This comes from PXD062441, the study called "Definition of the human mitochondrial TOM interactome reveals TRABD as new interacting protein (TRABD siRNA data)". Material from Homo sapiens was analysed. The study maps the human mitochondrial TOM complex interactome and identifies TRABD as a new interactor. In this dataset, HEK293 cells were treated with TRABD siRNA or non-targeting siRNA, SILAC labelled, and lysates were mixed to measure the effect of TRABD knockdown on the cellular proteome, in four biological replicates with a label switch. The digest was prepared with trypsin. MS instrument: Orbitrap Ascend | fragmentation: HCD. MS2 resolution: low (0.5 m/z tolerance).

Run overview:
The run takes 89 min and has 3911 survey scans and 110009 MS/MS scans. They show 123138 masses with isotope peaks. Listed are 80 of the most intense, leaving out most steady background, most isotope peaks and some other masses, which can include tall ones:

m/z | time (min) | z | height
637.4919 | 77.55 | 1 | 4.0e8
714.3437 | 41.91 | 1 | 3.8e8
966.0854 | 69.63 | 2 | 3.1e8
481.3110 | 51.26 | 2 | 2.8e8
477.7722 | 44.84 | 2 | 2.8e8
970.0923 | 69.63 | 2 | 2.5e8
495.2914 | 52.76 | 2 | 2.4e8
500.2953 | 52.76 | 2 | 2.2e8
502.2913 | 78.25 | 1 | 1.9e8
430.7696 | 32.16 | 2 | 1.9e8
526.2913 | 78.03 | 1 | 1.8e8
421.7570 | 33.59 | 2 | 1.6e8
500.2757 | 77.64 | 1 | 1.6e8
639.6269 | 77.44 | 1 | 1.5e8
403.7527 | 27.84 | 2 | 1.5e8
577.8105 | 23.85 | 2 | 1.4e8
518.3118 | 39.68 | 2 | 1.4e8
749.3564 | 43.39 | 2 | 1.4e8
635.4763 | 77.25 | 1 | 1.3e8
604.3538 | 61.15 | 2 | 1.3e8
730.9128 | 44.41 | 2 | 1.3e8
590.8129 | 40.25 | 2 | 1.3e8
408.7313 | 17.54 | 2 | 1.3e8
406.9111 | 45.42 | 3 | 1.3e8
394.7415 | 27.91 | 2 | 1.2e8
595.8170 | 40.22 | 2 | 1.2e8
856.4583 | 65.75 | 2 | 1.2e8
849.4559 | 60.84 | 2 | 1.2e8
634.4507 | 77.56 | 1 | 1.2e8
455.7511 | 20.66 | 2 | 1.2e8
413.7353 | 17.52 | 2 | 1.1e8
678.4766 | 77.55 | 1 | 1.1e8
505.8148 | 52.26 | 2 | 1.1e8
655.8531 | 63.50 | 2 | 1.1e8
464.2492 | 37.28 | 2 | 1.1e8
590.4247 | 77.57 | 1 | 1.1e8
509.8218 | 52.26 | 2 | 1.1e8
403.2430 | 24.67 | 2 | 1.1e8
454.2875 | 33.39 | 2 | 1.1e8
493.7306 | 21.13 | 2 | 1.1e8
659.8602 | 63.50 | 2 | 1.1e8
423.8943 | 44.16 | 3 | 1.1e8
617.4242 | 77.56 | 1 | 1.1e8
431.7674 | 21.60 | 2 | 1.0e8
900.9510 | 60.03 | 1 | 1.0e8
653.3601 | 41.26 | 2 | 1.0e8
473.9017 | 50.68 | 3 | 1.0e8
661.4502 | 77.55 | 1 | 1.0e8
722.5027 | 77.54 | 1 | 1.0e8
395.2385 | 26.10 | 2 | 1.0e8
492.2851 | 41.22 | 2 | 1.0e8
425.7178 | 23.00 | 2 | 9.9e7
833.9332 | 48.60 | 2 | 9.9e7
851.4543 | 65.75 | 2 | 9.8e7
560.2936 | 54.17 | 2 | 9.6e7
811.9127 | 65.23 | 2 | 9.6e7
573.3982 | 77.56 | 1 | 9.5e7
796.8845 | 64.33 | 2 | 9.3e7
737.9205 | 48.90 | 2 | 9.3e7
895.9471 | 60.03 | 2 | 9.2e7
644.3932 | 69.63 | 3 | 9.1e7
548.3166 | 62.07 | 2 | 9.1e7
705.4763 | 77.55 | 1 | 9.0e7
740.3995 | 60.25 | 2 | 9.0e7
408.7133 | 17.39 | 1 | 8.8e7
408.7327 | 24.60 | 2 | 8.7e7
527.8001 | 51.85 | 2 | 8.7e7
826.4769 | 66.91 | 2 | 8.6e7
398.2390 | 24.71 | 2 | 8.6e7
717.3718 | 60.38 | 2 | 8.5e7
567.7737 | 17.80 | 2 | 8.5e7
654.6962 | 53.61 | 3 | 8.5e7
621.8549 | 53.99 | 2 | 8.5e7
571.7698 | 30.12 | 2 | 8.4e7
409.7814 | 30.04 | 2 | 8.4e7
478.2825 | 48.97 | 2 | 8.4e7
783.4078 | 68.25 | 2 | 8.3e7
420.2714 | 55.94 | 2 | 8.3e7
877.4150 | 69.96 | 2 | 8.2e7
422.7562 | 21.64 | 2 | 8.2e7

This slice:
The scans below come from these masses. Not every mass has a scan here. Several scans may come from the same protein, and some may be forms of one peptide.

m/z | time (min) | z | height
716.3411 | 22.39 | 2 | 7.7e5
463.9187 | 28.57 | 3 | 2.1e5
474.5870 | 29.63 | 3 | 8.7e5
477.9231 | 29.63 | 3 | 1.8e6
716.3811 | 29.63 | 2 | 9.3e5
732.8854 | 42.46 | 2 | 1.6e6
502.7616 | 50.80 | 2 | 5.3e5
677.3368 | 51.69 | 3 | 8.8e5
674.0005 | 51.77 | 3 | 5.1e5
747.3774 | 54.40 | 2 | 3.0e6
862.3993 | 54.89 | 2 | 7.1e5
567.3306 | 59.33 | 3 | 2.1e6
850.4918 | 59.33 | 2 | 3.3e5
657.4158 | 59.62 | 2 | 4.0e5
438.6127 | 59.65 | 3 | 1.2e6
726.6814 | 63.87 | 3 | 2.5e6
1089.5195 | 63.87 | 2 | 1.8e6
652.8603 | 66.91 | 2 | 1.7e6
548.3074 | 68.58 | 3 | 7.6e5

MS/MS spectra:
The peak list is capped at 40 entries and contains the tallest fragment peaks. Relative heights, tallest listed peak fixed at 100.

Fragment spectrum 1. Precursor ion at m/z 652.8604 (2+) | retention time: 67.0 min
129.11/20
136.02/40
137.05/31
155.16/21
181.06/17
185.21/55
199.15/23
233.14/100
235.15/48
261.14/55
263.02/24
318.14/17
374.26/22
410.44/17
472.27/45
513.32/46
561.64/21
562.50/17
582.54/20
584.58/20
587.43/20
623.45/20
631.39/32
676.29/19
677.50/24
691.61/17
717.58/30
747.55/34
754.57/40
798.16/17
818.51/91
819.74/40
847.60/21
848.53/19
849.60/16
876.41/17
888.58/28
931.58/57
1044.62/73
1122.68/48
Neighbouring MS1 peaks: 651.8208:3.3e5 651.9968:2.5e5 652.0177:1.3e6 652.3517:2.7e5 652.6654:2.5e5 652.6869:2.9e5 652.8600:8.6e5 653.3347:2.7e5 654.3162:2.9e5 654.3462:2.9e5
Possible peptides:
1. FILLAC(+57.02)DGLFK(+8.01) - near certain, 99%
Interpreted peaks: y1 155.16; a2 233.14; b2 261.14; b3 374.26; y4 472.27; y5 587.43; y6 747.55; y7 818.51; y8 931.58; y9 1044.62

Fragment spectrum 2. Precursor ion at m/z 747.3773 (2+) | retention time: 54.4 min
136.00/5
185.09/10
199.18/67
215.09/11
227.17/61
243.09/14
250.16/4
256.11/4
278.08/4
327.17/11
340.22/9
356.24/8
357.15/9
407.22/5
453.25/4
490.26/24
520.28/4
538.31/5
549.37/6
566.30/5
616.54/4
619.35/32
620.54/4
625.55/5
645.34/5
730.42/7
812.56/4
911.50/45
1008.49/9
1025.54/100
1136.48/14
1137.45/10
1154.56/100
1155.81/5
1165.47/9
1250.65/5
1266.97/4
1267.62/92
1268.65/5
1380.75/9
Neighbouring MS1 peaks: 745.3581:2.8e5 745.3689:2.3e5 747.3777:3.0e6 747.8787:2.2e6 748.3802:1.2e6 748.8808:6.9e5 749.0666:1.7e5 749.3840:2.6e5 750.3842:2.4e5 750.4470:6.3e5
Possible peptides:
1. LLLENYEEYAAR(+10.01) - near certain, 99%
Interpreted peaks: imm Y 136.00; y1 185.09; a2 199.18; b2 227.17; y2 256.11; y3 327.17; b3 340.22; y4 490.26; b5-NH3 566.30; y5 619.35; y5 M+1 620.54; y10-H2O++ 625.55; y6-H2O 730.42; y7 911.50; y8-NH3 1008.49; y8 1025.54; y9-H2O 1136.48; y9-H2O M+1 1137.45; y9 1154.56; y10-NH3 1250.65; y10 1267.62; y10 M+1 1268.65; y11 1380.75

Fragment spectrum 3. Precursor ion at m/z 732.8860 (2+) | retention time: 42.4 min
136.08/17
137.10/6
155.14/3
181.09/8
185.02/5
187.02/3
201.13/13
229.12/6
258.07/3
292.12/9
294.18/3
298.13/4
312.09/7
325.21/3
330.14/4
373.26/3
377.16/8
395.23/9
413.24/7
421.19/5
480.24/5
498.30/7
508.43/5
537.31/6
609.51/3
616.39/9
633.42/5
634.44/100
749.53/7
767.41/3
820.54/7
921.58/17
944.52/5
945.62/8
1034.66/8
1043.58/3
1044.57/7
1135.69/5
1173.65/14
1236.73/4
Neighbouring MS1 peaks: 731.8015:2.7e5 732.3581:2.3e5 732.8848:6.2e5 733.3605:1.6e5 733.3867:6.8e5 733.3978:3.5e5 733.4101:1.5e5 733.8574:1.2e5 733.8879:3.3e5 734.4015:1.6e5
Possible peptides:
1. EVTTLTADPPDGIK(+8.01) - near certain, 99%
Interpreted peaks: y1 155.14; a2 201.13; b2 229.12; b3-H2O 312.09; y3 325.21; b3 330.14; b4-H2O 413.24; y5 537.31; y6-H2O 616.39; y6 634.44; y7 749.53; y8 820.54; y9 921.58; y10 1034.66; y11 1135.69; y12 1236.73

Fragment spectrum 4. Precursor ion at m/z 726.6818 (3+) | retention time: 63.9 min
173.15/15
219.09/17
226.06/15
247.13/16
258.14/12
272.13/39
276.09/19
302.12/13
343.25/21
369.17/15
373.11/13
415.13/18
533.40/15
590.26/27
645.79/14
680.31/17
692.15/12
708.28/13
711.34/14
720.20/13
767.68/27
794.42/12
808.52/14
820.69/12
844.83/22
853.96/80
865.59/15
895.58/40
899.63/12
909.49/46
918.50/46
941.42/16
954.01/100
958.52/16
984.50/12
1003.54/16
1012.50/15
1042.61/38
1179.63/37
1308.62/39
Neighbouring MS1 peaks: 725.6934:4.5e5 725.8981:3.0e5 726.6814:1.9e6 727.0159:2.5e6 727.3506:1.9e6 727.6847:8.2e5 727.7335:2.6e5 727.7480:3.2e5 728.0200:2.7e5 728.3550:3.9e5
Possible peptides:
1. GDVAEGDLIEHFSQFGTVEK - near certain, 99%
Interpreted peaks: b2 173.15; y2-H2O 258.14; b3 272.13; y2 276.09; b4 343.25; y5 533.40; y10++ 590.26; y11-H2O++ 645.79; y6 680.31; y12++ 711.34; y7 808.52; y15++ 853.96; y8 895.58; y16-H2O++ 909.49; y16++ 918.50; y17++ 954.01; y18++ 1003.54; y9 1042.61; y10 1179.63; y11 1308.62

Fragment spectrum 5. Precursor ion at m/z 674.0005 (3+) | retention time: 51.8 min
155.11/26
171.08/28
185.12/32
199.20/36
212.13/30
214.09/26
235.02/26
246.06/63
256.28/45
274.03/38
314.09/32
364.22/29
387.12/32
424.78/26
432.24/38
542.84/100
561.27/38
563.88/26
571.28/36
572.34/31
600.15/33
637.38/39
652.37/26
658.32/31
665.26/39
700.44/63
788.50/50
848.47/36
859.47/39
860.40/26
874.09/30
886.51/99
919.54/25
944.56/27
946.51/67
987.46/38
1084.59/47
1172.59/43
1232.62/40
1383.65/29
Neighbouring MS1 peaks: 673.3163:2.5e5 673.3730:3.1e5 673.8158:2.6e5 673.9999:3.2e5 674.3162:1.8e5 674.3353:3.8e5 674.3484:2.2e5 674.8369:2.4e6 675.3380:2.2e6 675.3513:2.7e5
Possible peptides:
1. C(+57.02)LLIHPNPESALNEEAGR - near certain, 99%
Interpreted peaks: y2-H2O 214.09; a2 246.06; b2 274.03; b3 387.12; b7++ 424.78; y4 432.24; y5 561.27; b5 637.38; y6-NH3 658.32; y7 788.50; b7 848.47; y8 859.47; y8 M+1 860.40; y16++ 874.09; y9 946.51; y11 1172.59; b11 1232.62; y13 1383.65

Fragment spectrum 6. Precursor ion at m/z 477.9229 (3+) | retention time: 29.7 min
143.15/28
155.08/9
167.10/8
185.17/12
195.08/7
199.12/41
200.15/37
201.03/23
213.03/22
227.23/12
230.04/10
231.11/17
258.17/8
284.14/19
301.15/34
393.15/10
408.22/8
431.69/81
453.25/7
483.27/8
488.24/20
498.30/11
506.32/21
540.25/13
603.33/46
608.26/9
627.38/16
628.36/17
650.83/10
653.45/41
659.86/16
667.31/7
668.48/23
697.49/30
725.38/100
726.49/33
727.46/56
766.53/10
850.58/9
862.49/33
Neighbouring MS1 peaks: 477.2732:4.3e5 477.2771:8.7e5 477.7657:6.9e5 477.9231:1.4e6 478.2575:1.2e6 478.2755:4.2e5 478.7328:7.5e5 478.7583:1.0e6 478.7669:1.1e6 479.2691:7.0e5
Possible peptides:
1. LLTEIHGGAGGPSGR(+10.01) - near certain, 99%
Interpreted peaks: y1-H2O 167.10; y1 185.17; a2 199.12; b2 227.23; y4-H2O 408.22; y10++ 431.69; y5 483.27; y11++ 488.24; y6 540.25; y13++ 603.33; y14-H2O++ 650.83; y14++ 659.86; y8 668.48; y9 725.38; y9 M+1 726.49; y10 862.49

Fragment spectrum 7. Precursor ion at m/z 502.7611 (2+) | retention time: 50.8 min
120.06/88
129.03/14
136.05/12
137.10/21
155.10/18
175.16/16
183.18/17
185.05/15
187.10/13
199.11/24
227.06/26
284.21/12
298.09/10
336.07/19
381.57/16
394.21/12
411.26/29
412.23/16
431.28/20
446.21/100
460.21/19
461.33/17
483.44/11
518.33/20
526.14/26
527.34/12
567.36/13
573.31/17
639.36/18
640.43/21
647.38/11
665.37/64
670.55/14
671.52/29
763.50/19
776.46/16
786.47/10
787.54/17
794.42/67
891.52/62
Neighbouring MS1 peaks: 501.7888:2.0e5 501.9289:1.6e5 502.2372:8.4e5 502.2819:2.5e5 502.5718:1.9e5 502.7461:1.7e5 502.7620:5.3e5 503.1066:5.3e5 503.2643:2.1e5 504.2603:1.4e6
Possible peptides:
1. LPEFSFEK(+8.01) - near certain, 99%
Interpreted peaks: imm F 120.06; y1-H2O 137.10; y1 155.10; a2 183.18; y2 284.21; y3 431.28; y7++ 446.21; y4 518.33; y5-H2O 647.38; y5 665.37; y6 794.42; y7 891.52

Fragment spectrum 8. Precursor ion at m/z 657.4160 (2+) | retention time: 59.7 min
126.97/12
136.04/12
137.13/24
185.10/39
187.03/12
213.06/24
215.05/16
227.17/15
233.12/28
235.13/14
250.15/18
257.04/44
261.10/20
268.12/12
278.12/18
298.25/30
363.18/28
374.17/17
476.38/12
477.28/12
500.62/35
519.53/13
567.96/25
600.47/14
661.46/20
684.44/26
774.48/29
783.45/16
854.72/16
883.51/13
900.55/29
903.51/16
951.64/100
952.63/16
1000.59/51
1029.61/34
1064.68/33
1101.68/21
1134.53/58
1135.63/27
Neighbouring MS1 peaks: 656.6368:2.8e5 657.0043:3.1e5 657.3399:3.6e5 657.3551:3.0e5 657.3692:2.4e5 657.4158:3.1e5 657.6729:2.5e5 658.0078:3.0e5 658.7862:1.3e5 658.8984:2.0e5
Possible peptides:
1. LK(+8.01)LPAVVTADLR(+10.01) - near certain, 99%
Interpreted peaks: y1 185.10; b2-NH3 233.12; b2 250.15; y2 298.25; b3 363.18; y9++ 476.38; y6 684.44; y7 783.45; b9-H2O 883.51; y9 951.64; y9 M+1 952.63; y10 1064.68; a11 1101.68

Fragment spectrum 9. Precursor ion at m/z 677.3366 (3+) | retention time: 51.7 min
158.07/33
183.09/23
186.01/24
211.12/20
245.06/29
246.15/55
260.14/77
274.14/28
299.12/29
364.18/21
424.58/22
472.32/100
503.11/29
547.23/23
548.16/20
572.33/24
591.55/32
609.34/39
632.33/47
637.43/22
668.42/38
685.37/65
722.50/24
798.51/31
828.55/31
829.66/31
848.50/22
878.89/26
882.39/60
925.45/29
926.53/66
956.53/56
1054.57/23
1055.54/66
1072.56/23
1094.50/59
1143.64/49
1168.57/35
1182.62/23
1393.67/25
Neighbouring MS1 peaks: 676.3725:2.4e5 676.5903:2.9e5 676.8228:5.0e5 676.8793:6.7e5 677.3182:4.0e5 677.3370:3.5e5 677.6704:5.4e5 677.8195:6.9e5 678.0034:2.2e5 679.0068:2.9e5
Relative to scan 5, the neutral mass is about 10.01 Da heavier. Shared peaks include scan 5's b2, b5, b7 and b7++. Moved by the same mass, divided by the ion's charge: that scan's y7 to 798.51, y9 to 956.53, y11 to 1182.62, y13 to 1393.67, y16++ to 878.89.
Possible peptides:
1. C(+57.02)LLIHPNPESALNEEAGR(+10.01) - very likely, 90%
Interpreted peaks: a2 246.15; b2 274.14; b7++ 424.58; b10-H2O++ 572.33; y11++ 591.55; b5 637.43; y6 685.37; y7 798.51; b7 848.50; y16++ 878.89; y9 956.53; y11 1182.62; y13 1393.67

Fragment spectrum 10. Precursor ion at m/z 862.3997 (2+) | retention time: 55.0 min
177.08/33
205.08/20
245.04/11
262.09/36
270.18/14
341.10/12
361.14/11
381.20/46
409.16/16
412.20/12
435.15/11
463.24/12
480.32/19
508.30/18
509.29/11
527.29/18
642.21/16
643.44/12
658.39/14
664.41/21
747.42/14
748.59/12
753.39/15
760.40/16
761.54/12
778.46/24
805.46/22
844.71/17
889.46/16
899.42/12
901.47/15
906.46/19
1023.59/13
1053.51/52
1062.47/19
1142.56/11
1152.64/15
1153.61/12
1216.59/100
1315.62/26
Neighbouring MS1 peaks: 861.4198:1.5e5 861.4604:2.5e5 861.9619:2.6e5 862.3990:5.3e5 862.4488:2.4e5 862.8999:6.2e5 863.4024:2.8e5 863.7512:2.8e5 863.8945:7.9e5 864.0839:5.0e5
Possible peptides:
1. GFGFVYFQNHDAADK(+8.01) - near certain, 99%
Interpreted peaks: a2 177.08; b2 205.08; b3 262.09; y2 270.18; y3 341.10; a4 381.20; b4 409.16; y4 412.20; a5 480.32; b5 508.30; y5 527.29; y11++ 658.39; y6 664.41; y7-H2O or y13++ 760.40; y7 778.46; y8-NH3 889.46; y8 906.46; y9 1053.51; y10 1216.59; y11 1315.62

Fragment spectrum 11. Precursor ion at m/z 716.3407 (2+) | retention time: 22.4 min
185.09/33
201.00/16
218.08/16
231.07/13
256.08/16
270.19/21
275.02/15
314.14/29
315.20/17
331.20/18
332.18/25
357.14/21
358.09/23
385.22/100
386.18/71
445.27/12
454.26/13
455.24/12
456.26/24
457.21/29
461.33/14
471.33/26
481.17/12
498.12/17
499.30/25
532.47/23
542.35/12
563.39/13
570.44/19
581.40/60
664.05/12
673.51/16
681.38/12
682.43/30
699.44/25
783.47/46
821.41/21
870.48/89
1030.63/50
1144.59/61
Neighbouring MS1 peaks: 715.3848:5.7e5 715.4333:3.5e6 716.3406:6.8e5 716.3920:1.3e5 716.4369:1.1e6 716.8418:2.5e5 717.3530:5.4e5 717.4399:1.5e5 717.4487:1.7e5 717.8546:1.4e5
Possible peptides:
1. STVNC(+57.02)STTPVAER(+10.01) - near certain, 99%
Interpreted peaks: y1 185.09; b3-H2O 270.19; y2 314.14; y3 385.22; y5-H2O 563.39; y5 581.40; y12-H2O++ 664.05; y6 682.43; y7 783.47; y8 870.48; y9 1030.63; y10 1144.59

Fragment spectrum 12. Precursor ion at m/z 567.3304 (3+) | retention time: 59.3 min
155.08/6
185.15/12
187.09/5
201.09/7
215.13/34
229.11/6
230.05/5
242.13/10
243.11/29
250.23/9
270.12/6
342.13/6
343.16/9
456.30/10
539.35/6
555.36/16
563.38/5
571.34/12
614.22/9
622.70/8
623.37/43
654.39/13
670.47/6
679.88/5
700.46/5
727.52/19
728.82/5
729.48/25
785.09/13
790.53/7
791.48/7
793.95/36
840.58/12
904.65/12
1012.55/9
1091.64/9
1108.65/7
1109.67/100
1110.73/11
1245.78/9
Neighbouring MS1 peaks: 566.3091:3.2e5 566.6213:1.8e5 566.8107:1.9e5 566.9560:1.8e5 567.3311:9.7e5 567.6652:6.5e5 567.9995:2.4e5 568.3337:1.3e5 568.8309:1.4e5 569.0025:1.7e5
Possible peptides:
1. IEVIK(+8.01)PGDLGVDLTSK(+8.01) - near certain, 99%
Interpreted peaks: y1 155.08; a2 215.13; y2 242.13; b2 243.11; b3 342.13; y3 343.16; y4 456.30; y11++ 555.36; a5 563.38; y5 571.34; y7 or b7-H2O 727.52; y14++ 729.48; y15-H2O++ 785.09; y15++ 793.95; y8 840.58; y10 1012.55; y11-H2O 1091.64; y11 1109.67; y11 M+1 1110.73; y12 1245.78

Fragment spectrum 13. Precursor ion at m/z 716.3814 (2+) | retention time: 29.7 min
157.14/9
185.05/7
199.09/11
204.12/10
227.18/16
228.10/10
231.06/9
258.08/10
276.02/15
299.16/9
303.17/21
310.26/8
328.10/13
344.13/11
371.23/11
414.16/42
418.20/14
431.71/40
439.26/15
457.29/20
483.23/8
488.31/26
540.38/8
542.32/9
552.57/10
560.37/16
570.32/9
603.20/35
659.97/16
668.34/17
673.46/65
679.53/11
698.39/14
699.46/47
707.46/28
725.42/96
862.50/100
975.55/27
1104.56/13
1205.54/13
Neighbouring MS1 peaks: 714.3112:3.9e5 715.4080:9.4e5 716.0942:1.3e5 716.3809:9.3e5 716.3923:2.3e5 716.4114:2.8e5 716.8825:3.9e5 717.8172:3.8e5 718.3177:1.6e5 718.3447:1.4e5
The same neutral mass as scan 6, in a different charge state and at about the same time. Recurring here: scan 6's y6, y8, y9, y10, y10++, y11++, y13++ and y14++.
Possible peptides:
1. LLTEIHGGAGGPSGR(+10.01) - near certain, 99%
Interpreted peaks: y1 185.05; a2 199.09; b2 227.18; b3-H2O 310.26; b3 328.10; y10++ 431.71; b4-H2O 439.26; b4 457.29; y5 483.23; y11++ 488.31; y6 540.38; a5 542.32; b5 570.32; y13++ 603.20; y14++ 659.97; y8 668.34; b6 707.46; y9 725.42; y10 862.50; y11 975.55; y12 1104.56; y13 1205.54

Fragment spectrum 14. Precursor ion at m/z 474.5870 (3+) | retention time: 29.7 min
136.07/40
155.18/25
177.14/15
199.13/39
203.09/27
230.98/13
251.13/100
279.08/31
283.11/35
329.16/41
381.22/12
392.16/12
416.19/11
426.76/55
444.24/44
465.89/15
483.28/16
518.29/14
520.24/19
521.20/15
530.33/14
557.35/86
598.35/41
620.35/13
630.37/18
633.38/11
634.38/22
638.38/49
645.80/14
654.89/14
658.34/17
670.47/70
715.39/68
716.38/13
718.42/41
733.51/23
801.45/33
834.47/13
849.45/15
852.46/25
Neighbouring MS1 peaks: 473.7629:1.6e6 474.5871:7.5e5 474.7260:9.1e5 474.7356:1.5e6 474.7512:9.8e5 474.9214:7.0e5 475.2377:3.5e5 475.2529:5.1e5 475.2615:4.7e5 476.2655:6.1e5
Relative to scan 6, this peptide measures about 10.01 Da lighter. Shifted by that mass, divided by the ion's charge: scan 6's y6 to 530.33, y8 to 658.34, y9 to 715.39, y10 to 852.46, y10++ to 426.76.
Possible peptides:
1. LLTEIHGGAGGPSGR - near certain, 99%
Interpreted peaks: a2 199.13; y4 416.19; y10++ 426.76; y11++ 483.28; y6 530.33; y13++ 598.35; y14++ 654.89; y8 658.34; y9 715.39; y9 M+1 716.38; y10 852.46

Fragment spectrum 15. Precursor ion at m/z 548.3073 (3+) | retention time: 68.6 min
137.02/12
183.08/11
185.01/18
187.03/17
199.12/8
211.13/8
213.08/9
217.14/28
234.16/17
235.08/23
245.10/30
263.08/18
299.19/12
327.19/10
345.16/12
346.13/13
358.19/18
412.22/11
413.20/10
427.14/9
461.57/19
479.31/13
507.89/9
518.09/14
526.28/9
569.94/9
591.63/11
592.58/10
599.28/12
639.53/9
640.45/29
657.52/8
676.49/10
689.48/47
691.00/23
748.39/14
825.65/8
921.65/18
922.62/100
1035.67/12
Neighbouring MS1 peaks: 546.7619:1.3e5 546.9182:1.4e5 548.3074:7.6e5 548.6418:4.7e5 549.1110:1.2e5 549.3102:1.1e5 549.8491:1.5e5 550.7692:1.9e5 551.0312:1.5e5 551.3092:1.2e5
Possible peptides:
1. FDTPFLPK(+8.01)PLFFR(+10.01) - near certain, 99%
Interpreted peaks: a2 235.08; b2-H2O 245.10; b2 263.08; b3-H2O or y8+++ 346.13; y3 479.31; b9++ 526.28; y10++ 640.45; y5 689.48; y11++ 691.00; y12++ 748.39; y6 825.65; y7 922.62; y8 1035.67

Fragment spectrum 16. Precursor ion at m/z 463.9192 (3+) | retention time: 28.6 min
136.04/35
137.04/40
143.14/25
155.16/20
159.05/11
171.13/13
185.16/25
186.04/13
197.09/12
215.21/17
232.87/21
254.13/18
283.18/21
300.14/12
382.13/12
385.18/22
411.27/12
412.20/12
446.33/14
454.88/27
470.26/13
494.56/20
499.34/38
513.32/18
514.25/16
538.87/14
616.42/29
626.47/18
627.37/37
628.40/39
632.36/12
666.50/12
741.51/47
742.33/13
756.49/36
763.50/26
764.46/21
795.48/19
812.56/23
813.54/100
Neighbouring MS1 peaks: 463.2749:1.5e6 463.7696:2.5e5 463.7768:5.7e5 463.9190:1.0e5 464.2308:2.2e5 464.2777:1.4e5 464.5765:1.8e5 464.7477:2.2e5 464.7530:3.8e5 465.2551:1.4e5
Possible peptides:
1. ELAAQLNEEAK(+8.01)R(+10.01) - toss-up, 40%
2. another sequence or form - toss-up, 60%
Interpreted peaks: y1 185.16; a2 215.21; b4 385.18; b5 513.32; y9++ 538.87; b6 626.47; y5-H2O 632.36

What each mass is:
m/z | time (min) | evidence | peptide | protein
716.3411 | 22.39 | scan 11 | STVNC(+57.02)STTPVAER(+10.01) | NUP88
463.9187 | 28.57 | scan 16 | ELAAQLNEEAK(+8.01)R(+10.01) (only a guess) | SUPT16H, if the peptide is right
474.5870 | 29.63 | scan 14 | LLTEIHGGAGGPSGR | UBE2S
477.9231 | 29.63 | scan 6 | LLTEIHGGAGGPSGR(+10.01) | UBE2S
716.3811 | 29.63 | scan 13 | LLTEIHGGAGGPSGR(+10.01) | UBE2S
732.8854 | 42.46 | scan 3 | EVTTLTADPPDGIK(+8.01) | UBE2S
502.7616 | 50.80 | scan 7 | LPEFSFEK(+8.01) | LNPK
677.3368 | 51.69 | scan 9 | C(+57.02)LLIHPNPESALNEEAGR(+10.01) | UBE2S
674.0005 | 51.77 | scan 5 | C(+57.02)LLIHPNPESALNEEAGR | UBE2S
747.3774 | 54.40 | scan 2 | LLLENYEEYAAR(+10.01) | UBE2S
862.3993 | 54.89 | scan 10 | GFGFVYFQNHDAADK(+8.01) | HNRNPA0
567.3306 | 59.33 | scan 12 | IEVIK(+8.01)PGDLGVDLTSK(+8.01) | ETFB
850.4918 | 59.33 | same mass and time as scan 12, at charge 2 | IEVIK(+8.01)PGDLGVDLTSK(+8.01) | ETFB
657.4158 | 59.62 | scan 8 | LK(+8.01)LPAVVTADLR(+10.01) | ETFB
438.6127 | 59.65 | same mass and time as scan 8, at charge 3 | LK(+8.01)LPAVVTADLR(+10.01) | ETFB
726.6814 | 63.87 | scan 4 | GDVAEGDLIEHFSQFGTVEK | HNRNPA0
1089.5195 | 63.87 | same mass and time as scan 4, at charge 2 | GDVAEGDLIEHFSQFGTVEK | HNRNPA0
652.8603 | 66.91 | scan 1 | FILLAC(+57.02)DGLFK(+8.01) | ILKAP
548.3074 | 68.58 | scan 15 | FDTPFLPK(+8.01)PLFFR(+10.01) | RRP1B

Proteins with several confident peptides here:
- Scans 2, 3, 5, 6, 9, 13 and 14: 4 peptides of Ubiquitin-conjugating enzyme E2 S (UBE2S, Q16763). These scans cover residues 19-32, 118-147 and 150-164 of its 222 residues.
- Scans 4 and 10: 2 peptides of Heterogeneous nuclear ribonucleoprotein A0 (HNRNPA0, Q13151). These scans cover residues 107-126 and 140-154 of its 305 residues.
- Scans 8 and 12: 2 peptides of Electron transfer flavoprotein subunit beta (ETFB, P38117). These scans cover residues 175-186 and 206-221 of its 255 residues.